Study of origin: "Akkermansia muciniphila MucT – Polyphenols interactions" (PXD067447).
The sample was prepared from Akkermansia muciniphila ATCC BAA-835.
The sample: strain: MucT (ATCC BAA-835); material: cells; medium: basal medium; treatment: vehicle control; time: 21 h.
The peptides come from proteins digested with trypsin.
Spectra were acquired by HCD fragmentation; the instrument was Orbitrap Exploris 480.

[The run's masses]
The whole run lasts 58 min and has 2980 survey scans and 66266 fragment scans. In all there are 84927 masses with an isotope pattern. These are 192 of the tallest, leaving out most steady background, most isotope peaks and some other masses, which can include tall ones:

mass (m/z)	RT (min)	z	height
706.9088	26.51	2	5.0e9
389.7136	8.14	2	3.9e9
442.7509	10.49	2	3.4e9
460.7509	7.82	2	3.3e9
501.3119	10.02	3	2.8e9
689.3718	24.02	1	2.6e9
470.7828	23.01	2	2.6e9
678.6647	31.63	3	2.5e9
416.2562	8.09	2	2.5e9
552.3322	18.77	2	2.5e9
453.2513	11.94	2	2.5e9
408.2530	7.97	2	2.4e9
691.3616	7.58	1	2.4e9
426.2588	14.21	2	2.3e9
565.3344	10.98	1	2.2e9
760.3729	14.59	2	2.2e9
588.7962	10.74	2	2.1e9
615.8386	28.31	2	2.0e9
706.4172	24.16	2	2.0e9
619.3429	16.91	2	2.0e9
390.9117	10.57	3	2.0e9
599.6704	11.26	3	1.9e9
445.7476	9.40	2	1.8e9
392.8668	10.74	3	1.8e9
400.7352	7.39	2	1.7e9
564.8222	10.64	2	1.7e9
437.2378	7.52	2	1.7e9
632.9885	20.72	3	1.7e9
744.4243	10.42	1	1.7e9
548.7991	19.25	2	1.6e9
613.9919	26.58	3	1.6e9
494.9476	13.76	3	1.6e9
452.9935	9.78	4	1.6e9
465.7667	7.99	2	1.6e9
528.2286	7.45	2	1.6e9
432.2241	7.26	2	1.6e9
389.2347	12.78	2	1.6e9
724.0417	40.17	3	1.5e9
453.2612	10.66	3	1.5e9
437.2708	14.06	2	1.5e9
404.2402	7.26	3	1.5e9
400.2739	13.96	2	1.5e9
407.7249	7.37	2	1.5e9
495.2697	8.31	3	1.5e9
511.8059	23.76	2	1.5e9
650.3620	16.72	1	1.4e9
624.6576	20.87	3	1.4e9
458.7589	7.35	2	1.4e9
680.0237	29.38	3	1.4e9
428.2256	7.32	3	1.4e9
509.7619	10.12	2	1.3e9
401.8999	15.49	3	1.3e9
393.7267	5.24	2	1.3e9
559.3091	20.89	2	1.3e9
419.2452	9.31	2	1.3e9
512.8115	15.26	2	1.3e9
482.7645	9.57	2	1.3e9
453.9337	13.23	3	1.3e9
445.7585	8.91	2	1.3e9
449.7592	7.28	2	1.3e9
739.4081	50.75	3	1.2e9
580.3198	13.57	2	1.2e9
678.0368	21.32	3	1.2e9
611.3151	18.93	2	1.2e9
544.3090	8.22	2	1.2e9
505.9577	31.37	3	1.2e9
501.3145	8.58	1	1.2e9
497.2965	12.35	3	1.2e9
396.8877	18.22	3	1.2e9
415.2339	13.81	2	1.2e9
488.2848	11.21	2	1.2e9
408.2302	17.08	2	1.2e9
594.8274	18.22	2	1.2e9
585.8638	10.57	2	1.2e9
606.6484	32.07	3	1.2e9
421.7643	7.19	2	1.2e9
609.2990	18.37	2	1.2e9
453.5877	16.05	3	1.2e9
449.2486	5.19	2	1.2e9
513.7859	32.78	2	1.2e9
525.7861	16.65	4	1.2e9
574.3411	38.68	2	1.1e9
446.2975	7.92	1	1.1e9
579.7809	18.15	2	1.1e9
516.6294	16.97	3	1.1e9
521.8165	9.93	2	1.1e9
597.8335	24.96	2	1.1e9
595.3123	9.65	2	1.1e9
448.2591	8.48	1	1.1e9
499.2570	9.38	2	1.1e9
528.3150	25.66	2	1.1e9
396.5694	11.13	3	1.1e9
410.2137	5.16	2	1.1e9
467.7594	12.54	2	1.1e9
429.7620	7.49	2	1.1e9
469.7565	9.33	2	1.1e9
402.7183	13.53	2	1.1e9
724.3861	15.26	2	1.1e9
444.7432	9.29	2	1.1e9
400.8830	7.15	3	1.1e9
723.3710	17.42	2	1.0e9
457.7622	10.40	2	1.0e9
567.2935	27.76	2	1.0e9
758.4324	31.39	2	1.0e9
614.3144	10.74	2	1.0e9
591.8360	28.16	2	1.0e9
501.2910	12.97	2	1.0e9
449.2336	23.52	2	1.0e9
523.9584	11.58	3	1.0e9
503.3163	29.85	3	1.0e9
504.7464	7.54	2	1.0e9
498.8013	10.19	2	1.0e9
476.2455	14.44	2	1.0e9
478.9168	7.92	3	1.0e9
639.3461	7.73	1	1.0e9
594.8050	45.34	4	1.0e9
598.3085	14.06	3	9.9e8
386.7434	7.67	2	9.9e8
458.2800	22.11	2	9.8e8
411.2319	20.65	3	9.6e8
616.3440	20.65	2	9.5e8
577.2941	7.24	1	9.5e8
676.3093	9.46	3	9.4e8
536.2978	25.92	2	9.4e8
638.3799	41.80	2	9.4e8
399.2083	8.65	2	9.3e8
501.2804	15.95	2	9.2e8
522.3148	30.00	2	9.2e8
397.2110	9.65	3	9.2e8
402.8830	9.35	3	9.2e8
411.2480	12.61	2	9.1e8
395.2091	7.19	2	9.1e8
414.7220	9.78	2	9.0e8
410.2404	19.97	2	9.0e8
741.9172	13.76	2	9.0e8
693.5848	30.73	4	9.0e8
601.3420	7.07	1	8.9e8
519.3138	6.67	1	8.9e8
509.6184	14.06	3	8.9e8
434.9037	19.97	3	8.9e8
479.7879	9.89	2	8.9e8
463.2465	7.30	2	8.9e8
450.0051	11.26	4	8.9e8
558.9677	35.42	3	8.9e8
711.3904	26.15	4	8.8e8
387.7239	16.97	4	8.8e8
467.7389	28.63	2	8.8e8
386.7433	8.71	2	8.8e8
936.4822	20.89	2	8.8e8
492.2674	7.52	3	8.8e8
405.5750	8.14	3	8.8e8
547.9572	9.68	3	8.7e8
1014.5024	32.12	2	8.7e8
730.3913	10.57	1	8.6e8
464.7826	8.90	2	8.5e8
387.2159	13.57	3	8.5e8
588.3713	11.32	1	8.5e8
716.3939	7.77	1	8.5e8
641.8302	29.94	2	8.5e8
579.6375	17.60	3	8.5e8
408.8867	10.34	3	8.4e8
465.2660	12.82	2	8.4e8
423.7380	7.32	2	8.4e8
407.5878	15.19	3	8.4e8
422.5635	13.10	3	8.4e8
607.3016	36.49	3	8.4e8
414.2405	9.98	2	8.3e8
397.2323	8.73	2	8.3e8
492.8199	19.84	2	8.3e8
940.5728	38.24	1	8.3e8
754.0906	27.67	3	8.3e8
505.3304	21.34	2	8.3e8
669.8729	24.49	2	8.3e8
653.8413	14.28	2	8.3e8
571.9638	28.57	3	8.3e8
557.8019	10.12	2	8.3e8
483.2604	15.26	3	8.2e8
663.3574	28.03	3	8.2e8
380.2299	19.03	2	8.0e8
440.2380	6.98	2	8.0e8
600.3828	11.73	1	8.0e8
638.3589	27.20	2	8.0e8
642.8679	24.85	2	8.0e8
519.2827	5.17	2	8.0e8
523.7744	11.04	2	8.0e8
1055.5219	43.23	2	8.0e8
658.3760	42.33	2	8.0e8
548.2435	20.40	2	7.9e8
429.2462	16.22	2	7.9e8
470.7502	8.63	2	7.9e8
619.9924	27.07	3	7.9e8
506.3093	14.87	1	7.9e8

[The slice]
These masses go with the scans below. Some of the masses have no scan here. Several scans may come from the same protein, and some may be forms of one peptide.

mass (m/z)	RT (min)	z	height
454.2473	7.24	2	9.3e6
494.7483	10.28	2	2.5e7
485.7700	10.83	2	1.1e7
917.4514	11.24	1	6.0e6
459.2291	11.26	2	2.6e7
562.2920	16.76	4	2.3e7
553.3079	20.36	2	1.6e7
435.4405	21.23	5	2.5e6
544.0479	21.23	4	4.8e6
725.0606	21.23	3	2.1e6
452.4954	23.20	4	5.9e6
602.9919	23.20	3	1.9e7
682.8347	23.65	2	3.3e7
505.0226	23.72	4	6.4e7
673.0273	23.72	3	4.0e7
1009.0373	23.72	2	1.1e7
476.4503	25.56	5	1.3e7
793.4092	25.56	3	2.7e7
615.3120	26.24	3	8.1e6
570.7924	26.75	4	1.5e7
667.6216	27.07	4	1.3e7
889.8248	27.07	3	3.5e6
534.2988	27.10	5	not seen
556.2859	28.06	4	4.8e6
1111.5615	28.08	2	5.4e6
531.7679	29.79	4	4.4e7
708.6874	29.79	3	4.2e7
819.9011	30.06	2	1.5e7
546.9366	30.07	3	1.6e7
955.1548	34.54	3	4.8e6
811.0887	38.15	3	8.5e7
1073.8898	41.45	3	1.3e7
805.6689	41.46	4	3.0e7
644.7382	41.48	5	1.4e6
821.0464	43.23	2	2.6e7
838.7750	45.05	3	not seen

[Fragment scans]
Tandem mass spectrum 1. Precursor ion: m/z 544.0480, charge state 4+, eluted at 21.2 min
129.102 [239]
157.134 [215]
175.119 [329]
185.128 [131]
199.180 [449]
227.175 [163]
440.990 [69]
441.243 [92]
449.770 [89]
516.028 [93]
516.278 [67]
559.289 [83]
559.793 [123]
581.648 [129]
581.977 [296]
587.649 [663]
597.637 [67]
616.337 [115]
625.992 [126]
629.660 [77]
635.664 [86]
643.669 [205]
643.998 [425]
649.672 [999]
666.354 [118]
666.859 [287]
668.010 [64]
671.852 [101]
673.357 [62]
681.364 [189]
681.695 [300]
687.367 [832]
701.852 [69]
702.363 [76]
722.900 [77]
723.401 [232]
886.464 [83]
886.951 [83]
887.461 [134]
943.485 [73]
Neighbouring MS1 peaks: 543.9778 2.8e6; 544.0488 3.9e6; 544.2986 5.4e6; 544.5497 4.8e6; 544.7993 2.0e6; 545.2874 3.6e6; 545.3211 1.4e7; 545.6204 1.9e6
Proposed sequence: ILADYRVPMTDRGPSVARR
Match confidence: 0.90
Source protein: oligopeptidase A (Amuc_2167, B2UPU6)
Peak assignments:
y_1: 175.119
y_8++: 449.770
y_12++: 671.852
y_15+++: 587.649
y_16+++: 625.992
y_17+++: 649.672
y_18+++: 687.367
b_2: 227.175
b_16++: 886.464
a_2: 199.180
internal LA-CO: 157.134
internal LA: 185.128

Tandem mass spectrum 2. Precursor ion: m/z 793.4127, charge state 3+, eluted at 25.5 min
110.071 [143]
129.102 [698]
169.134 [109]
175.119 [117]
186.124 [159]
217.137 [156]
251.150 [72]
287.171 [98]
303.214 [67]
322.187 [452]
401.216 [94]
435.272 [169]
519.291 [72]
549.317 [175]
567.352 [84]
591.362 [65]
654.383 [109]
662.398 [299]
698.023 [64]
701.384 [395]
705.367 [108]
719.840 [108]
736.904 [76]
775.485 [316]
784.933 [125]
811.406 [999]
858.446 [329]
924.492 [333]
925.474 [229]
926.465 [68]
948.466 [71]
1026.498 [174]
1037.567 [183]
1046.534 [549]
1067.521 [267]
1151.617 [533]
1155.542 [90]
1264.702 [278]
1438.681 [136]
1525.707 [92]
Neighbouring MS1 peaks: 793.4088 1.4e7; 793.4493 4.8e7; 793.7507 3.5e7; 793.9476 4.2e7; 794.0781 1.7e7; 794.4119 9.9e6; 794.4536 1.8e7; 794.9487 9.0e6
Proposed sequence: TGKPVEKLSPWETGYWSEKR
Match confidence: 0.99
Source protein: oligopeptidase A (Amuc_2167, B2UPU6)
Peak assignments:
y_1: 175.119
y_2: 303.214
y_4: 519.291
y_5: 705.367
y_8: 1026.498
y_9: 1155.542
y_11: 1438.681
y_11++: 719.840
y_12: 1525.707
y_15++: 948.466
y_17++: 1046.534
y_17+++: 698.023
b_3: 287.171
Another precursor seems to contribute: IAHLNLLPQGQPER/2 at m/z 793.45, with b_3 322.187, y_3 401.216, b_4 435.272, b_5 549.317, b_6 662.398, b_7 775.485, y_7 811.406, y_8 924.492, y_9 1037.567, y_10 1151.617, y_11 1264.702

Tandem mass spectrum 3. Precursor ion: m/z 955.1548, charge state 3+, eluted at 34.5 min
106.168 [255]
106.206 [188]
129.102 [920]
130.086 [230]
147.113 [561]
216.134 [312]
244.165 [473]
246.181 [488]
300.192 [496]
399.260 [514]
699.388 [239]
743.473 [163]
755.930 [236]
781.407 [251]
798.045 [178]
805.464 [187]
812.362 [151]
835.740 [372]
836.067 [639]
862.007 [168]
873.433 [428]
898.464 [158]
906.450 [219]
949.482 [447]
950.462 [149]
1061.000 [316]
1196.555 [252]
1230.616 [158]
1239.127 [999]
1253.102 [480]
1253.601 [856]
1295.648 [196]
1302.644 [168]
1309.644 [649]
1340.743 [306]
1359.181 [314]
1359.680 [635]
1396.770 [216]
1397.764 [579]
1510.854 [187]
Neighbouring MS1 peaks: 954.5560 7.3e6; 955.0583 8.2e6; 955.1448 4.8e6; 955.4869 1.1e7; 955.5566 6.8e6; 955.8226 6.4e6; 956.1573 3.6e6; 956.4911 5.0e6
Proposed sequence: GNSKPAAELYRDFMGRDPDAEALLVK
Match confidence: 0.90
Source protein: oligopeptidase A (Amuc_2167, B2UPU6)
Peak assignments:
y_1: 147.113
y_2: 246.181
y_7: 743.473
y_14++: 781.407
y_22++: 1239.127
b_12: 1302.644
b_19++: 1061.000
b_22++: 1196.555
b_23++: 1253.102
b_24++: 1309.644
b_25++: 1359.181
y_1-H2O: 129.102
y_1-NH3: 130.086
y_22-NH3++: 1230.616
p-NH3+++: 949.482
b_23++ 13C: 1253.601
b_25++ 13C: 1359.680

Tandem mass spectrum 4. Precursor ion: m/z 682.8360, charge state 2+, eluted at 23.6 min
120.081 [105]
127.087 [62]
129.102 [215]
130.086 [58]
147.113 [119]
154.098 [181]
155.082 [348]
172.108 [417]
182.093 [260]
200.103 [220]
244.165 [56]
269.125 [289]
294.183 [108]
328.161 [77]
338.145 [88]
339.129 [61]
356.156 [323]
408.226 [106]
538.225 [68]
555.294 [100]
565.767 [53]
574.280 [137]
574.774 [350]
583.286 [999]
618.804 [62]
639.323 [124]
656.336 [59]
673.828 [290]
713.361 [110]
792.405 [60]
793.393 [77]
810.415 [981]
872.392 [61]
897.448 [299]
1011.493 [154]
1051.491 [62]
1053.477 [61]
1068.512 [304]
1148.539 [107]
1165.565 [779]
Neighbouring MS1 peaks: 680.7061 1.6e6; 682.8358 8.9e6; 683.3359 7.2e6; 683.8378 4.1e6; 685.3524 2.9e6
Proposed sequence: QAPGNSPGTFNFK
Match confidence: 0.99
Source protein: Thioredoxin family protein (Amuc_0852, B2UQF0)
Peak assignments:
y_1: 147.113
y_2: 294.183
y_3: 408.226
y_4: 555.294
y_5: 656.336
y_6: 713.361
y_7: 810.415
y_8: 897.448
y_9: 1011.493
y_10: 1068.512
y_11: 1165.565
y_11++: 583.286
y_12++: 618.804
b_2: 200.103
y_1-H2O: 129.102
y_1-NH3: 130.086
y_7-H2O: 792.405
y_7-NH3: 793.393
y_10-NH3: 1051.491
y_11-NH3: 1148.539
y_11-H2O++: 574.280
y_11-NH3++: 574.774
b_2-H2O: 182.093
b_6-NH3: 538.225
b_11-H2O: 1053.477
a_2: 172.108
p-H2O++: 673.828
internal PG-CO: 127.087
internal PG: 155.082
internal PGN: 269.125
internal PGNS: 356.156
immonium F: 120.081

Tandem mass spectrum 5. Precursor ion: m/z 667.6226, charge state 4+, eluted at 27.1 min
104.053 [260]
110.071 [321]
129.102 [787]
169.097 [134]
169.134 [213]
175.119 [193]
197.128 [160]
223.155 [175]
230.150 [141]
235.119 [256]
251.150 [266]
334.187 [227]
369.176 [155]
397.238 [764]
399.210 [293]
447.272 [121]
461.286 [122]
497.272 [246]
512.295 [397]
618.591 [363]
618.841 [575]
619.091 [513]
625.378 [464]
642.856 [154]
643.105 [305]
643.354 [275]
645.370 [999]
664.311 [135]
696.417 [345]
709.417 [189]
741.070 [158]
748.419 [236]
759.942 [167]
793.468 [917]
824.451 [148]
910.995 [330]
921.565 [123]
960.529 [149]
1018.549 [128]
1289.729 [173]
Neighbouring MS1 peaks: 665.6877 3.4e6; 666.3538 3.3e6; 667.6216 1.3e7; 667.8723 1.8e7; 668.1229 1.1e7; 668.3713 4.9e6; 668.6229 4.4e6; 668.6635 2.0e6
Proposed sequence: VPHLGLMVGNMTKPVGDKPALLSHR
Match confidence: 0.99
Source protein: oligopeptidase A (Amuc_2167, B2UPU6)
Peak assignments:
y_1: 175.119
y_3: 399.210
y_4: 512.295
y_5: 625.378
y_6: 696.417
y_7: 793.468
y_7++: 397.238
y_8: 921.565
y_8++: 461.286
y_12: 1289.729
y_12++: 645.370
y_13++: 709.417
y_14++: 759.942
y_17++: 910.995
y_18++: 960.529
y_21+++: 741.070
y_23+++: 824.451
y_23++++: 618.591
y_24++++: 642.856
b_2: 197.128
b_3: 334.187
b_4: 447.272
b_7: 748.419
b_10: 1018.549
a_2: 169.134
internal PA: 169.097
internal HL-CO: 223.155
internal TK: 230.150
internal PH: 235.119
internal HL: 251.150
internal PVGD: 369.176
internal PVGDK: 497.272
immonium M: 104.053
immonium H: 110.071
y_23++++ 13C: 618.841
y_23++++ 13C2: 619.091
y_24++++ 13C: 643.105
y_24++++ 13C2: 643.354

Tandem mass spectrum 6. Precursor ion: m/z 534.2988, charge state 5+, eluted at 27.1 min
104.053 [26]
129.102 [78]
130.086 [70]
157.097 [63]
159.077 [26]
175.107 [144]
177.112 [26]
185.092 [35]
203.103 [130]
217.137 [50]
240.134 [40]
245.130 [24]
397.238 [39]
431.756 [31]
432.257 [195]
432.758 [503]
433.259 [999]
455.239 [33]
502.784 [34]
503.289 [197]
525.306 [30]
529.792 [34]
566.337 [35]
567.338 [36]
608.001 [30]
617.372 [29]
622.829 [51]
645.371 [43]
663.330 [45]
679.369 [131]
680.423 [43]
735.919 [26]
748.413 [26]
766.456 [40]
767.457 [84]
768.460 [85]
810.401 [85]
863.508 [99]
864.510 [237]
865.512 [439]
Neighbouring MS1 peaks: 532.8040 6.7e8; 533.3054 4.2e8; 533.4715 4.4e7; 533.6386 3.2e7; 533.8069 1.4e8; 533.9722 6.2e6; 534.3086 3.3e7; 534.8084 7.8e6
Same neutral mass as scan 5, at another charge and at about the same time. The peaks in common include scan 5's b_7, y_7++ and y_12++.
Proposed sequence: VPHLGLMVGNMTKPVGDKPALLSHR
Match confidence: 0.60
Source protein: oligopeptidase A (Amuc_2167, B2UPU6), if the peptide is right
Peak assignments:
y_7++: 397.238
y_12++: 645.371
b_6: 617.372
b_7: 748.413
immonium M: 104.053

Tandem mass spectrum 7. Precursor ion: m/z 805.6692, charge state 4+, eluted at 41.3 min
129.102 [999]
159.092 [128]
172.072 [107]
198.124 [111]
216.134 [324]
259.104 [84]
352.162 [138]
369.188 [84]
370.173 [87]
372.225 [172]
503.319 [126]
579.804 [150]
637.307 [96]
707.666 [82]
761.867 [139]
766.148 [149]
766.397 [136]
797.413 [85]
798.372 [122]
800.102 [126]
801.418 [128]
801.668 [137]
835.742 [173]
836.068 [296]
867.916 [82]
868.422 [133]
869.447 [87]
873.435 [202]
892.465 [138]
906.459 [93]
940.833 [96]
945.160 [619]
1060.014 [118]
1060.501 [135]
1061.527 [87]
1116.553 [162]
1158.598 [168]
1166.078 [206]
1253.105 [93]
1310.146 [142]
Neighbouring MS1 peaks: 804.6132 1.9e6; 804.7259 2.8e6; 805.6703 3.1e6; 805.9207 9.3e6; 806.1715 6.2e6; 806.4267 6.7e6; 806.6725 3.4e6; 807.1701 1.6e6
Proposed sequence: GNSKPAAELYRDFMGRDPDAEALLVKSGVL
Match confidence: 0.60
Source protein: oligopeptidase A (Amuc_2167, B2UPU6), if the peptide is right
Peak assignments:
y_5: 503.319
y_26+++: 945.160
b_2: 172.072
b_3: 259.104
b_19+++: 707.666
b_23++: 1253.105
b_23+++: 835.742
b_24+++: 873.435
b_25+++: 906.459
b_4-H2O: 369.188
b_4-NH3: 370.173
p-NH3++++: 801.418
internal VKSG: 372.225
p-NH3++++ 13C: 801.668

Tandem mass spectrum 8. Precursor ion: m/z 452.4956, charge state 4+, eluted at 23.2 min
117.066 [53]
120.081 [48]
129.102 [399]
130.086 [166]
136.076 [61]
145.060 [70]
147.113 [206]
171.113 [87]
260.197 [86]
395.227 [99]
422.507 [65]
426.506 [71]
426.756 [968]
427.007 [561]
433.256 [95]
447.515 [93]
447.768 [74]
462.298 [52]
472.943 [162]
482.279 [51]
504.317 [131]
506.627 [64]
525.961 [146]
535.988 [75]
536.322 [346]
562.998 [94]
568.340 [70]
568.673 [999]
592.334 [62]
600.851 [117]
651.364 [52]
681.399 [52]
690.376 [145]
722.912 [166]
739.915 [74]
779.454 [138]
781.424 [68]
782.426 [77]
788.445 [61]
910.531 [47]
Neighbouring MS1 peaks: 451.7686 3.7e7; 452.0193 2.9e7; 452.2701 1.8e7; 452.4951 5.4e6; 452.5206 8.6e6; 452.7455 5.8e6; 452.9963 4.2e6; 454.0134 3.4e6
Proposed sequence: SGSPVFDKLRNEAMKK
Match confidence: 0.90
Source protein: Thioredoxin family protein (Amuc_0852, B2UQF0)
Peak assignments:
y_1: 147.113
y_11++: 690.376
y_12++: 739.915
y_13++: 788.445
y_13+++: 525.961
b_2: 145.060
y_1-H2O: 129.102
y_1-NH3: 130.086
a_2: 117.066
immonium F: 120.081

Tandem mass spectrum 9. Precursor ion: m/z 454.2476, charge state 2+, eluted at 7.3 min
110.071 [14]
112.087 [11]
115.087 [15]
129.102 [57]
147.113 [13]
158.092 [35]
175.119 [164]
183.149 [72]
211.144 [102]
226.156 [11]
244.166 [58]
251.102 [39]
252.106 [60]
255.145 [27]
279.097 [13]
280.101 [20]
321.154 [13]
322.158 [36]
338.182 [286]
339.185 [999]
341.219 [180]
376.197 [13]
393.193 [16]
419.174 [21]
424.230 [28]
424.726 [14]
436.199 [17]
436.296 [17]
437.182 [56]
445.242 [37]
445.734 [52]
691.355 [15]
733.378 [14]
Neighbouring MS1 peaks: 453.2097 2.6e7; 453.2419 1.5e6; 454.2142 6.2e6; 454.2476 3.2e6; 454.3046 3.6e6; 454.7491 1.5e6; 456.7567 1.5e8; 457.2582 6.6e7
Proposed sequence: no confident match

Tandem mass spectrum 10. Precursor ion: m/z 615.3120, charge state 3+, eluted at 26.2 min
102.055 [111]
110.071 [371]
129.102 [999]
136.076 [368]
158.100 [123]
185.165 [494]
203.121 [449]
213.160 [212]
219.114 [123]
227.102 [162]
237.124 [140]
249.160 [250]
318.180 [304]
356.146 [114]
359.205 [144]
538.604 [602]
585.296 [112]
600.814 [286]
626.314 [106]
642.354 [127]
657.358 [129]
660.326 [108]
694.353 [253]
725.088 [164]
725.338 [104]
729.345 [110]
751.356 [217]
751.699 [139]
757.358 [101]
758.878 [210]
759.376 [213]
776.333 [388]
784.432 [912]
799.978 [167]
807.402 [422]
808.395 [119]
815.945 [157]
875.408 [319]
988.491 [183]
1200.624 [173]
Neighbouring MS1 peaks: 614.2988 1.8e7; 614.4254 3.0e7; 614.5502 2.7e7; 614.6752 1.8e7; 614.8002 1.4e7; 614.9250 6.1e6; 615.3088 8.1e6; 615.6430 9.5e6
Proposed sequence: MVPEEAAKIVGC[Propionamide]ADSPR
Match confidence: 0.35
Source protein: Thioredoxin family protein (Amuc_0852, B2UQF0), if the peptide is right
Peak assignments:
y_3: 359.205
y_7: 776.333
y_8: 875.408
y_9: 988.491
y_13++: 694.353
y_14++: 758.878
y_15++: 807.402
y_15+++: 538.604
a_2: 203.121
internal PEE: 356.146
internal PEEAAK: 626.314
immonium E: 102.055
y_14++ 13C: 759.376

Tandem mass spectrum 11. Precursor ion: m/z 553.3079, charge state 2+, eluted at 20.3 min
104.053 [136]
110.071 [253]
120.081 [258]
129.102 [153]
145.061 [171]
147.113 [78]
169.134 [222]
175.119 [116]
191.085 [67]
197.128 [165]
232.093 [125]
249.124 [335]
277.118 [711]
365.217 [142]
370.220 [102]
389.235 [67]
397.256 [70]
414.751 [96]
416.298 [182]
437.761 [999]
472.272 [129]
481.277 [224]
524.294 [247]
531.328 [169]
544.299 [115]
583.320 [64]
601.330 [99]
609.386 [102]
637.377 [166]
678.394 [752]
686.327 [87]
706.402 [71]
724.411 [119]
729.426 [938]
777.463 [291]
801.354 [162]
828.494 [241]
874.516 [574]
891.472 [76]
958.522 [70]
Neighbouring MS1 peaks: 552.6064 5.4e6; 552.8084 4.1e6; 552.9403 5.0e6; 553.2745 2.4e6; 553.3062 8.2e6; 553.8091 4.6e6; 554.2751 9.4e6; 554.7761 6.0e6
Relative to scan 8, this peptide measures about 701.35 Da lighter. The peaks in common include scan 8's b_2. Moved by the same mass, divided by the ion's charge: scan 8's y_12++ to 389.235 (y_6++ here), y_13++ to 437.761 (y_7++ here).
Proposed sequence: SGSPVFDKLR
Match confidence: 0.90
Source protein: Thioredoxin family protein (Amuc_0852, B2UQF0)
Peak assignments:
y_1: 175.119
y_3: 416.298
y_4: 531.328
y_5: 678.394
y_6: 777.463
y_6++: 389.235
y_7: 874.516
y_7++: 437.761
y_8++: 481.277
b_2: 145.061
b_3: 232.093
y_8-H2O++: 472.272
p-H2O++: 544.299
internal PV-CO: 169.134
internal PV: 197.128
immonium F: 120.081
Another precursor seems to contribute: VRNPGLSMDCADHLK/3 at m/z 552.61, with y_1 147.113, b_3 370.220, y_3 397.256, b_5 524.294, y_5 583.320, b_6 637.377, y_6 686.327, b_7 724.411, y_7 801.354

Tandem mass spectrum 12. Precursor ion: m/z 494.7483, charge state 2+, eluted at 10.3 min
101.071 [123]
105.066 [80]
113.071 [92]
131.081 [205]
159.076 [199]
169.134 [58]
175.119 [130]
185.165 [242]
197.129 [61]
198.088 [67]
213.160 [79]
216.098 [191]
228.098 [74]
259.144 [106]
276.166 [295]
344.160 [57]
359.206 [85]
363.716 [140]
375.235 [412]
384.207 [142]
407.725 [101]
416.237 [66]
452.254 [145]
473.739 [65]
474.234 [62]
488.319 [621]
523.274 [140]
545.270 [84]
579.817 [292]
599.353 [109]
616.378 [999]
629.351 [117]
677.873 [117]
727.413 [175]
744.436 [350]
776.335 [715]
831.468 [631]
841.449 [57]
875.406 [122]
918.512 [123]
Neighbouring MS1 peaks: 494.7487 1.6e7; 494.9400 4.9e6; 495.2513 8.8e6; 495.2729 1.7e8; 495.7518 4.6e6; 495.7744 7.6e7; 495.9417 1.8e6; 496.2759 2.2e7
Proposed sequence: IVGC[Propionamide]ADSPR
Match confidence: 0.75
Source protein: Thioredoxin family protein (Amuc_0852, B2UQF0), if the peptide is right
Peak assignments:
y_1: 175.119
y_3: 359.206
y_4: 474.234
y_5: 545.270
y_7: 776.335
y_8: 875.406
b_2: 213.160
a_2: 185.165

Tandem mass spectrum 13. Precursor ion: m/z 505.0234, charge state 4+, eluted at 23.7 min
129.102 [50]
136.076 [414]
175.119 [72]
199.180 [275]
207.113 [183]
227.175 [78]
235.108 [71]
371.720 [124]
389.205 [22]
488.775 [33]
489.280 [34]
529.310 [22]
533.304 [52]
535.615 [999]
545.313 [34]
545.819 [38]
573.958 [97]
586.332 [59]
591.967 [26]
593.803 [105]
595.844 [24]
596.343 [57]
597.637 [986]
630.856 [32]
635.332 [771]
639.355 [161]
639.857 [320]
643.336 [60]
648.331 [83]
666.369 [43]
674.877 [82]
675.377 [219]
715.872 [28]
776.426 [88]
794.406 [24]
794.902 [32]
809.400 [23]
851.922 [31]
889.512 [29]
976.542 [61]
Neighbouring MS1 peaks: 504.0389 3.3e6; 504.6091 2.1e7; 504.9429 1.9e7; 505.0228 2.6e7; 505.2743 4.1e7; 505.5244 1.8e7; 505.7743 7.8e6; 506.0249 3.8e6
Compared with scan 1, the neutral mass is about 156.10 Da lighter. Recurring here: scan 1's b_2 and y_1. Moved by the same mass, divided by the ion's charge: scan 1's y_8++ to 371.720 (y_7++ here), y_12++ to 593.803 (y_11++ here), y_15+++ to 535.615 (y_14+++ here), y_16+++ to 573.958 (y_15+++ here), y_17+++ to 597.637 (y_16+++ here).
Proposed sequence: ILADYRVPMTDRGPSVAR
Match confidence: 0.99
Source protein: oligopeptidase A (Amuc_2167, B2UPU6)
Peak assignments:
y_1: 175.119
y_5: 529.310
y_6: 586.332
y_7++: 371.720
y_11++: 593.803
y_12++: 643.336
y_14+++: 535.615
y_15+++: 573.958
y_16+++: 597.637
y_17+++: 635.332
b_2: 227.175
y_14-NH3++: 794.406
y_15-NH3++: 851.922
a_2: 199.180
immonium Y: 136.076
y_14-NH3++ 13C: 794.902
Another precursor seems to contribute: YASTLSIKDSLSAR/3 at m/z 504.61, with b_2 235.108, y_5 533.304, y_6 648.331, y_7 776.426, y_8 889.512, y_9 976.542

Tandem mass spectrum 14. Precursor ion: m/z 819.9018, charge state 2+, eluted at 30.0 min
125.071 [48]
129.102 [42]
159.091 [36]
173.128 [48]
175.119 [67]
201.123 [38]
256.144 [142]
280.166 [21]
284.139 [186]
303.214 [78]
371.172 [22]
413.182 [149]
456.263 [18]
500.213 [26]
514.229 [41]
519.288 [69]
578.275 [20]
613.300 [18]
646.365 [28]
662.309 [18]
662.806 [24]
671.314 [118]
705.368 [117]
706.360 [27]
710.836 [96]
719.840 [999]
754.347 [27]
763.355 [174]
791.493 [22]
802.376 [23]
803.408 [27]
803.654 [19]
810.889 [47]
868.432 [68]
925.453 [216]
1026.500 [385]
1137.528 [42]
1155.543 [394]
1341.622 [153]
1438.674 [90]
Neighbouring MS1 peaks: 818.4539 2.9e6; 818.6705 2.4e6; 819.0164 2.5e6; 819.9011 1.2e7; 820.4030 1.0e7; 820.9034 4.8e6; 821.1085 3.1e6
Compared with scan 2, this peptide measures about 739.43 Da lighter. The peaks in common include that scan's y_1, y_2, y_4, y_5, y_8, y_9, y_11 and y_11++.
Proposed sequence: LSPWETGYWSEKR
Match confidence: 0.99
Source protein: oligopeptidase A (Amuc_2167, B2UPU6)
Peak assignments:
y_1: 175.119
y_2: 303.214
y_4: 519.288
y_5: 705.368
y_6: 868.432
y_7: 925.453
y_8: 1026.500
y_9: 1155.543
y_9++: 578.275
y_10: 1341.622
y_10++: 671.314
y_11: 1438.674
y_11++: 719.840
y_12++: 763.355
b_2: 201.123
b_5: 613.300
y_9-H2O: 1137.528
y_10-H2O++: 662.309
y_10-NH3++: 662.806
y_11-H2O++: 710.836
y_12-H2O++: 754.347
b_3-H2O: 280.166
a_2: 173.128
p-H2O++: 810.889
internal PW-CO: 256.144
internal PW: 284.139
internal SPW: 371.172
internal PWE: 413.182
internal SPWE: 500.213
internal PWET: 514.229
immonium W: 159.091

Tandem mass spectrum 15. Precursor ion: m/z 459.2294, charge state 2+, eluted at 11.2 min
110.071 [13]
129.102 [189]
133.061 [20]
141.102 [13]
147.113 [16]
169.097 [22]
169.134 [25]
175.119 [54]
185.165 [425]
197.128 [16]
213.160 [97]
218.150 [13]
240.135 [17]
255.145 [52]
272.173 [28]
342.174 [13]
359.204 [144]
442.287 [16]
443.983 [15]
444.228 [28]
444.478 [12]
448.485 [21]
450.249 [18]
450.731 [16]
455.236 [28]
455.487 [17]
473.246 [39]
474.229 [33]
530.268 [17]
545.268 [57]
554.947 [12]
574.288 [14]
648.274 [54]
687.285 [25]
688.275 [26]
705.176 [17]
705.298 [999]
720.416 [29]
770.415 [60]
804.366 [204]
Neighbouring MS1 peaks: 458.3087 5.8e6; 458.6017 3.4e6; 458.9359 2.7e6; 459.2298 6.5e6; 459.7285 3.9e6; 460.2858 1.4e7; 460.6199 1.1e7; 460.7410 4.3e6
Proposed sequence: IVGCADSPR
Match confidence: 0.99
Source protein: Thioredoxin family protein (Amuc_0852, B2UQF0)
Peak assignments:
y_1: 175.119
y_2: 272.173
y_3: 359.204
y_4: 474.229
y_5: 545.268
y_6: 648.274
y_7: 705.298
y_8: 804.366
b_2: 213.160
b_5: 444.228
y_2-NH3: 255.145
y_3-NH3: 342.174
y_7-H2O: 687.285
y_7-NH3: 688.275
a_2: 185.165

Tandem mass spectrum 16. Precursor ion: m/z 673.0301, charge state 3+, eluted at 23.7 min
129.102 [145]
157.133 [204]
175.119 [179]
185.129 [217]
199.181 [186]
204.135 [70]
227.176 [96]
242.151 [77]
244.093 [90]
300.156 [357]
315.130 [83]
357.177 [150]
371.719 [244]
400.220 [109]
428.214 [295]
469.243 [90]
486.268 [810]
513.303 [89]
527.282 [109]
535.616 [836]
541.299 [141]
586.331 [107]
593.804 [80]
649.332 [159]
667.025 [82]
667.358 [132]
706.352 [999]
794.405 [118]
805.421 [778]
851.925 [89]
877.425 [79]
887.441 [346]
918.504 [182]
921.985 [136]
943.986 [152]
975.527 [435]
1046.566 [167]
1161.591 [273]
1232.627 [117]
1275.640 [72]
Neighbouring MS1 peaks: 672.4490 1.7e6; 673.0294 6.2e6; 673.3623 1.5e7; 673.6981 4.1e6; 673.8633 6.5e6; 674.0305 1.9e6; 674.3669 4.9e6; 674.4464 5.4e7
Same neutral mass as scan 13, in a different charge state and at about the same time. Recurring here: that scan's b_2, y_1, y_6, y_7++ and y_11++.
Proposed sequence: ILADYRVPMTDRGPSVAR
Match confidence: 0.90
Source protein: oligopeptidase A (Amuc_2167, B2UPU6)
Peak assignments:
y_1: 175.119
y_6: 586.331
y_7++: 371.719
y_11++: 593.804
b_2: 227.176
b_11: 1275.640
b_17++: 921.985
y_14-NH3++: 794.405
y_15-NH3++: 851.925
y_16-NH3++: 887.441
y_17-NH3++: 943.986
a_2: 199.181
p-H2O+++: 667.025
p-NH3+++: 667.358
Another precursor seems to contribute: IADAGLVGYPNAGK/2 at m/z 673.36, with b_2 185.129, y_2 204.135, b_3 300.156, b_5 428.214, y_5 486.268, b_6 541.299, y_6 649.332, y_7 706.352, y_8 805.421, y_9 918.504, y_10 975.527, y_11 1046.566, y_12 1161.591, y_13 1232.627

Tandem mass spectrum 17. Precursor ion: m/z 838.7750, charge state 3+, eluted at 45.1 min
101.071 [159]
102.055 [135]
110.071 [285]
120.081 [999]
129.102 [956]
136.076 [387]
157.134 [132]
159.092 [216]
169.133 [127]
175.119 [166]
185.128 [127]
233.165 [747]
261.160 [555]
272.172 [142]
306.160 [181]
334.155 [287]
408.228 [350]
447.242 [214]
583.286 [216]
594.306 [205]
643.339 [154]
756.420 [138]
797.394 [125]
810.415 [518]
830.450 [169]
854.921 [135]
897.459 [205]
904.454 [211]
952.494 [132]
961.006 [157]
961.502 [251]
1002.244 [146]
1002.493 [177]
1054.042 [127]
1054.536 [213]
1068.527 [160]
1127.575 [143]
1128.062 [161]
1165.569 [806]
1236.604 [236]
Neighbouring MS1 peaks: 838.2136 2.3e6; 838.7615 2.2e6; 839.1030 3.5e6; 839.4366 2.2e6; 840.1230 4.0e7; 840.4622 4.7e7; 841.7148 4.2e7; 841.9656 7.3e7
Against scan 4, the neutral mass is about 1149.65 Da heavier. The peaks in common include scan 4's y_7, y_8, y_10, y_11 and y_11++.
Proposed sequence: FIFWLVDTKQAPGNSPGTFNFK
Match confidence: 0.90
Source protein: Thioredoxin family protein (Amuc_0852, B2UQF0)
Peak assignments:
y_7: 810.415
y_8: 897.459
y_10: 1068.527
y_11: 1165.569
y_11++: 583.286
y_12: 1236.604
y_16++: 854.921
y_17++: 904.454
y_18++: 961.006
y_20++: 1127.575
b_2: 261.160
b_3: 408.228
b_4: 594.306
b_19++: 1054.042
y_1-H2O: 129.102
y_18-NH3++: 952.494
a_2: 233.165
internal FW-CO: 306.160
internal FW: 334.155
internal IFW: 447.242
immonium Q: 101.071
immonium F: 120.081
immonium W: 159.092
y_18++ 13C: 961.502
b_19++ 13C: 1054.536

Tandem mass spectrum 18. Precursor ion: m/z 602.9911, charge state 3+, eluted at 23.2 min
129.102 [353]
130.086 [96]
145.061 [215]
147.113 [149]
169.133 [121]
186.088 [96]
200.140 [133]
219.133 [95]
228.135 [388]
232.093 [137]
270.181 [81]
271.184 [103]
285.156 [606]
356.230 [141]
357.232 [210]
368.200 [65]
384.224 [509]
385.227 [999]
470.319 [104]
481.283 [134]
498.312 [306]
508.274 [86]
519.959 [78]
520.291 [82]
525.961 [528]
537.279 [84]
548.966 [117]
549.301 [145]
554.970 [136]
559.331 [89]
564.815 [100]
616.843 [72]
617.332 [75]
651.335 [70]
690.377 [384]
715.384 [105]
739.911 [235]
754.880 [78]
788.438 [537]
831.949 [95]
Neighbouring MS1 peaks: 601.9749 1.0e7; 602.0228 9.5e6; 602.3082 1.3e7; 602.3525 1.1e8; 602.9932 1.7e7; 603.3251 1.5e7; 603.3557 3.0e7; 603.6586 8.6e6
Same neutral mass as scan 8, in a different charge state and at about the same time. Shared peaks include scan 8's b_2, y_1, y_11++, y_12++, y_13++ and y_13+++.
Proposed sequence: SGSPVFDKLRNEAMKK
Match confidence: 0.90
Source protein: Thioredoxin family protein (Amuc_0852, B2UQF0)
Peak assignments:
y_1: 147.113
y_9++: 559.331
y_10++: 616.843
y_11++: 690.377
y_12++: 739.911
y_13++: 788.438
y_13+++: 525.961
y_14++: 831.949
y_14+++: 554.970
b_2: 145.061
b_3: 232.093
y_1-H2O: 129.102
y_1-NH3: 130.086

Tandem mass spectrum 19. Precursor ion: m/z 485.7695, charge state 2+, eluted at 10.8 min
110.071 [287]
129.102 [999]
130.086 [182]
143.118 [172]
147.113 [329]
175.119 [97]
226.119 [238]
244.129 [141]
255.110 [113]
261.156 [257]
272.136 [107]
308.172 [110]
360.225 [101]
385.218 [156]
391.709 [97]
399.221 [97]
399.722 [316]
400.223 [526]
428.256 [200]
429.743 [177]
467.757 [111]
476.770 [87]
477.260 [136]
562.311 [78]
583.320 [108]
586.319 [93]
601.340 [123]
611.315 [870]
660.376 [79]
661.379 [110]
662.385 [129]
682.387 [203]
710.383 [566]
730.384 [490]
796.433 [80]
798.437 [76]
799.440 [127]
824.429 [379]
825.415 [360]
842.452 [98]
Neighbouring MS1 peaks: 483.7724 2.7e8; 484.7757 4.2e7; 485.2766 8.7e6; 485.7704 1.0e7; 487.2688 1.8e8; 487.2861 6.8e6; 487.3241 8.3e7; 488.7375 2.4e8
Proposed sequence: DRIPEVNK
Match confidence: 0.99
Source protein: Thioredoxin family protein (Amuc_0852, B2UQF0)
Peak assignments:
y_1: 147.113
y_2: 261.156
y_3: 360.225
y_5: 586.319
y_7++: 428.256
b_2: 272.136
b_3: 385.218
b_5: 611.315
b_6: 710.383
b_7: 824.429
y_1-H2O: 129.102
y_1-NH3: 130.086
y_2-NH3: 244.129
b_2-NH3: 255.110
a_5: 583.320
a_6: 682.387
a_7: 796.433
p-H2O++: 476.770
p-NH3++: 477.260

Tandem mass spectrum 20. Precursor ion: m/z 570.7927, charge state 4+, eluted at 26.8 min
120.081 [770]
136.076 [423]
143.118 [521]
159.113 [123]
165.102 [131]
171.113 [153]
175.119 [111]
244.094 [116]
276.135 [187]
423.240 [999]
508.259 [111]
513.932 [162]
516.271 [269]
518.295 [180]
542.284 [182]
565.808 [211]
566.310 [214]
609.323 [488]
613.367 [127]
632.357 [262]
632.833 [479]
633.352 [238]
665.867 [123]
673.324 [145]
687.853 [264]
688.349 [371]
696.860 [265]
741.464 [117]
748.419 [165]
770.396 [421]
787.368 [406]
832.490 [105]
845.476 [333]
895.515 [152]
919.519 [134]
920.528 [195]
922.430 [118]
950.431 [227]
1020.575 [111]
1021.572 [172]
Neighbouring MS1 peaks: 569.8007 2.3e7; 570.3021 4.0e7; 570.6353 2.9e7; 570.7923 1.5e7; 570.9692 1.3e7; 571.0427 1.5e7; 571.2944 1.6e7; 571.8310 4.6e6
Proposed sequence: RAGAWMNYLSVGEPPHGGKPR
Match confidence: 0.99
Source protein: oligopeptidase A (Amuc_2167, B2UPU6)
Peak assignments:
y_1: 175.119
y_7: 748.419
y_8: 845.476
y_8++: 423.240
y_10++: 516.271
y_11++: 565.808
y_12++: 609.323
y_13++: 665.867
b_5: 542.284
b_6: 673.324
b_7: 787.368
b_8: 950.431
a_8: 922.430
immonium Y: 136.076
y_11++ 13C: 566.310

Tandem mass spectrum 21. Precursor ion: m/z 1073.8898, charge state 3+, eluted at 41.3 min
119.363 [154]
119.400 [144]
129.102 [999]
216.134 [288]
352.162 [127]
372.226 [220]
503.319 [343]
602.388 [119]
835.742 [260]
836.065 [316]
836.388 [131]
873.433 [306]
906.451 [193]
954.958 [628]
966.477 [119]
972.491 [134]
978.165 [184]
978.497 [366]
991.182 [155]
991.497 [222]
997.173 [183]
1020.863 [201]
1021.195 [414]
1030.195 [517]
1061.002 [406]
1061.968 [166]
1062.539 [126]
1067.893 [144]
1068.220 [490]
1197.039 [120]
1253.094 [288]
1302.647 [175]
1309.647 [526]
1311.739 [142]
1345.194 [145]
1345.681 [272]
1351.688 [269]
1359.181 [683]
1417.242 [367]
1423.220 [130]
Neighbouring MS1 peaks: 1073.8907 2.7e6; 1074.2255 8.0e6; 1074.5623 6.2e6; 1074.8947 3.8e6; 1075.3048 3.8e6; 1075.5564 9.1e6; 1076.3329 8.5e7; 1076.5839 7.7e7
Against scan 3, this peptide measures about 356.20 Da heavier. The peaks in common include that scan's b_12, b_19++, b_23++, b_24++ and b_25++. Moved by the same mass, divided by the ion's charge: that scan's y_1 to 503.319 (y_5 here), y_2 to 602.388 (y_6 here), y_22++ to 1417.242 (y_26++ here).
Proposed sequence: GNSKPAAELYRDFMGRDPDAEALLVKSGVL
Match confidence: 0.90
Source protein: oligopeptidase A (Amuc_2167, B2UPU6)
Peak assignments:
y_5: 503.319
y_6: 602.388
y_13: 1311.739
y_26++: 1417.242
b_12: 1302.647
b_17++: 954.958
b_19++: 1061.002
b_23++: 1253.094
b_24++: 1309.647
b_25++: 1359.181
b_26++: 1423.220
p-H2O+++: 1067.893
p-NH3+++: 1068.220
internal VKSG: 372.226

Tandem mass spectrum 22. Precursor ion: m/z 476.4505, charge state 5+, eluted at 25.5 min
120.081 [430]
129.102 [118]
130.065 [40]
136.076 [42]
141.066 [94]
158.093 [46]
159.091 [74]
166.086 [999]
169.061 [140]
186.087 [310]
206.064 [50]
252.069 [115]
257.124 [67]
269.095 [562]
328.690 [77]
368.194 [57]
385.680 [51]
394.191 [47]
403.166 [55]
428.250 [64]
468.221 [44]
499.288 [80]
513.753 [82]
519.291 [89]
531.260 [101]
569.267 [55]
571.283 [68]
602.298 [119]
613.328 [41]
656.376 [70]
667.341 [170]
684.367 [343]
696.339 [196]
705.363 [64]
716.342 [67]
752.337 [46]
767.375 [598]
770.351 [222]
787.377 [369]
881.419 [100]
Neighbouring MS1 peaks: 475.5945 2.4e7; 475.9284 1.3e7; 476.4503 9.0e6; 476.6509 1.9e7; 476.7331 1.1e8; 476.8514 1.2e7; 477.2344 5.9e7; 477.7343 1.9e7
Proposed sequence: TGKPVEKLSPWETGYWSEKR
Match confidence: 0.60
Source protein: oligopeptidase A (Amuc_2167, B2UPU6), if the peptide is right
Peak assignments:
y_4: 519.291
y_5: 705.363
y_8++: 513.753
y_1-NH3: 158.093
y_9-H2O++: 569.267
b_2-H2O: 141.066
immonium Y: 136.076
immonium W: 159.091
Another precursor seems to contribute: ANAKEGLCF/2 at m/z 476.73, with y_1 166.086, b_2 186.087, b_3 257.124, y_2 269.095, b_6 571.283, b_7 684.367, y_6 696.339, y_7 767.375, b_8 787.377, y_8 881.419

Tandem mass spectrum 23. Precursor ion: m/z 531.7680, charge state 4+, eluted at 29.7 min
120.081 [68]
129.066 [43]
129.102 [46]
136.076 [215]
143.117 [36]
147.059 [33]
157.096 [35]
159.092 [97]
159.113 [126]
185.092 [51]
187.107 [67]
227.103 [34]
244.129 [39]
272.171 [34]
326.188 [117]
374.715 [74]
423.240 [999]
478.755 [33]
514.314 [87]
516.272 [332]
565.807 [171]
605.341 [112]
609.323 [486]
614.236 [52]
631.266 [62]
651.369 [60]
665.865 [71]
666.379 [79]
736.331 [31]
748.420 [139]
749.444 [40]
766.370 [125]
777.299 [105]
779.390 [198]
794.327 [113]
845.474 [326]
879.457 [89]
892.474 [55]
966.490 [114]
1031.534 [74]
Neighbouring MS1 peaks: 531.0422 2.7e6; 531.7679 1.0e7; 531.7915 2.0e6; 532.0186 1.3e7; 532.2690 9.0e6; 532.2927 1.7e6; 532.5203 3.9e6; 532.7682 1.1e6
Compared with scan 20, this peptide measures about 156.10 Da lighter. The peaks in common include that scan's y_7, y_8, y_8++, y_10++, y_11++, y_12++ and y_13++. Shifted by that mass: that scan's b_7 to 631.266 (b_6 here), b_8 to 794.327 (b_7 here).
Proposed sequence: AGAWMNYLSVGEPPHGGKPR
Match confidence: 0.99
Source protein: oligopeptidase A (Amuc_2167, B2UPU6)
Peak assignments:
y_2: 272.171
y_5: 514.314
y_6: 651.369
y_6++: 326.188
y_7: 748.420
y_7++: 374.715
y_8: 845.474
y_8++: 423.240
y_10: 1031.534
y_10++: 516.272
y_11++: 565.807
y_12++: 609.323
y_13++: 665.865
b_2: 129.066
b_6: 631.266
b_7: 794.327
y_9-H2O++: 478.755
b_6-NH3: 614.236
b_7-NH3: 777.299
internal VG-CO: 129.102
internal VG: 157.096
internal SV-CO: 159.113
internal SV: 187.107
internal EP: 227.103
internal SVG: 244.129
immonium Y: 136.076
immonium W: 159.092

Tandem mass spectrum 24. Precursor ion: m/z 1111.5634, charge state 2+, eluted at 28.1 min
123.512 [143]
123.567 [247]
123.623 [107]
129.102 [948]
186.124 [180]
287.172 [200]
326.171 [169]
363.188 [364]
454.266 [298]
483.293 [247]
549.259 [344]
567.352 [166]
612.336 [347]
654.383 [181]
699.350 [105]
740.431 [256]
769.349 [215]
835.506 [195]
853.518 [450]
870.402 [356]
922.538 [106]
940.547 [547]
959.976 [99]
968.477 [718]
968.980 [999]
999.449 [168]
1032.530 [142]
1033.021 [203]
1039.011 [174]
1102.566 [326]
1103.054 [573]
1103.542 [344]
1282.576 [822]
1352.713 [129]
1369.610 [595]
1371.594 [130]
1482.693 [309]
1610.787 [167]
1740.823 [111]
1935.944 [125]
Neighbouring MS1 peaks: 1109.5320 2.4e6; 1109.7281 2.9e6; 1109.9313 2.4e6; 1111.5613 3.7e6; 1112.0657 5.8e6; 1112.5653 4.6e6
Relative to scan 2, the neutral mass is about 156.10 Da lighter. Recurring here: that scan's b_3. Shifted by that mass: scan 2's y_4 to 363.188 (y_3 here), y_8 to 870.402 (y_7 here), y_9 to 999.449 (y_8 here), y_11 to 1282.576 (y_10 here), y_12 to 1369.610 (y_11 here).
Proposed sequence: TGKPVEKLSPWETGYWSEK
Match confidence: 0.99
Source protein: oligopeptidase A (Amuc_2167, B2UPU6)
Peak assignments:
y_3: 363.188
y_6: 769.349
y_7: 870.402
y_8: 999.449
y_10: 1282.576
y_11: 1369.610
y_12: 1482.693
y_13: 1610.787
y_16: 1935.944
y_16++: 968.477
y_17++: 1032.530
b_3: 287.172
b_5: 483.293
b_6: 612.336
b_7: 740.431
b_8: 853.518
b_9: 940.547
b_12: 1352.713
y_1-H2O: 129.102
y_16-NH3++: 959.976
b_8-H2O: 835.506
b_9-H2O: 922.538
p-H2O++: 1102.566
p-NH3++: 1103.054
internal GK: 186.124
internal PVE: 326.171
internal KPVE: 454.266
internal PVEKL: 567.352
internal PVEKLS: 654.383
y_16++ 13C: 968.980

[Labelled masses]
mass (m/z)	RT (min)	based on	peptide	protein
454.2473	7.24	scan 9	unassigned	-
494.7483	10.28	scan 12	IVGC[Propionamide]ADSPR (uncertain)	Thioredoxin family protein (B2UQF0), if the peptide is right
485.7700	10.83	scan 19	DRIPEVNK	Thioredoxin family protein (B2UQF0)
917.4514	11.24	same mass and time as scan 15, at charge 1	IVGCADSPR	Thioredoxin family protein (B2UQF0)
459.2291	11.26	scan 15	IVGCADSPR	Thioredoxin family protein (B2UQF0)
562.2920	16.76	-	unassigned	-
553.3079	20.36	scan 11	SGSPVFDKLR	Thioredoxin family protein (B2UQF0)
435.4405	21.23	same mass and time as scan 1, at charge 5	ILADYRVPMTDRGPSVARR	oligopeptidase A (B2UPU6)
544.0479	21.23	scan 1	ILADYRVPMTDRGPSVARR	oligopeptidase A (B2UPU6)
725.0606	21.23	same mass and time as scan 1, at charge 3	ILADYRVPMTDRGPSVARR	oligopeptidase A (B2UPU6)
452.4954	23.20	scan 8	SGSPVFDKLRNEAMKK	Thioredoxin family protein (B2UQF0)
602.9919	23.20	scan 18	SGSPVFDKLRNEAMKK	Thioredoxin family protein (B2UQF0)
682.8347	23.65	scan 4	QAPGNSPGTFNFK	Thioredoxin family protein (B2UQF0)
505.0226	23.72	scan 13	ILADYRVPMTDRGPSVAR	oligopeptidase A (B2UPU6)
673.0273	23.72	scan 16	ILADYRVPMTDRGPSVAR	oligopeptidase A (B2UPU6)
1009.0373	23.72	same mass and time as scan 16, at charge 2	ILADYRVPMTDRGPSVAR	oligopeptidase A (B2UPU6)
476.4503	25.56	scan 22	TGKPVEKLSPWETGYWSEKR (uncertain)	oligopeptidase A (B2UPU6), if the peptide is right
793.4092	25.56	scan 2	TGKPVEKLSPWETGYWSEKR	oligopeptidase A (B2UPU6)
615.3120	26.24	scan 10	MVPEEAAKIVGC[Propionamide]ADSPR (only a guess)	Thioredoxin family protein (B2UQF0), if the peptide is right
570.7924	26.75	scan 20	RAGAWMNYLSVGEPPHGGKPR	oligopeptidase A (B2UPU6)
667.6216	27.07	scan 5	VPHLGLMVGNMTKPVGDKPALLSHR	oligopeptidase A (B2UPU6)
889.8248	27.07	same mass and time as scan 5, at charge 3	VPHLGLMVGNMTKPVGDKPALLSHR	oligopeptidase A (B2UPU6)
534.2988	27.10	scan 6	VPHLGLMVGNMTKPVGDKPALLSHR (uncertain)	oligopeptidase A (B2UPU6), if the peptide is right
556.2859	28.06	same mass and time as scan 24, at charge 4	TGKPVEKLSPWETGYWSEK	oligopeptidase A (B2UPU6)
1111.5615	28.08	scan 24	TGKPVEKLSPWETGYWSEK	oligopeptidase A (B2UPU6)
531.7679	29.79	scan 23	AGAWMNYLSVGEPPHGGKPR	oligopeptidase A (B2UPU6)
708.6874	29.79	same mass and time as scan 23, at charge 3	AGAWMNYLSVGEPPHGGKPR	oligopeptidase A (B2UPU6)
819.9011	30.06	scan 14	LSPWETGYWSEKR	oligopeptidase A (B2UPU6)
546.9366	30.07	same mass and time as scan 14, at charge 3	LSPWETGYWSEKR	oligopeptidase A (B2UPU6)
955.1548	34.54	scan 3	GNSKPAAELYRDFMGRDPDAEALLVK	oligopeptidase A (B2UPU6)
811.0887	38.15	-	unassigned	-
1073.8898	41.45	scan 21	GNSKPAAELYRDFMGRDPDAEALLVKSGVL	oligopeptidase A (B2UPU6)
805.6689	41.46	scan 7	GNSKPAAELYRDFMGRDPDAEALLVKSGVL (uncertain)	oligopeptidase A (B2UPU6), if the peptide is right
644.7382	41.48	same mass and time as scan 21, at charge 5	GNSKPAAELYRDFMGRDPDAEALLVKSGVL	oligopeptidase A (B2UPU6)
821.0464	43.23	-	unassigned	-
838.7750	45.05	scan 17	FIFWLVDTKQAPGNSPGTFNFK	Thioredoxin family protein (B2UQF0)

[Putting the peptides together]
- Scans 1, 2, 3, 5, 13, 14, 16, 20, 21, 23 and 24: 10 peptides of oligopeptidase A (Amuc_2167, B2UPU6). These scans cover residues 325-344, 437-482, 599-617 and 671-700 of its 700 residues. Scans 6, 7 and 22 may belong here too.
- Scans 4, 8, 11, 15, 17, 18 and 19: 6 peptides of Thioredoxin family protein (Amuc_0852, B2UQF0). These scans cover residues 37-60, 98-119 and 128-136 of its 190 residues. Scans 10 and 12 may belong here too.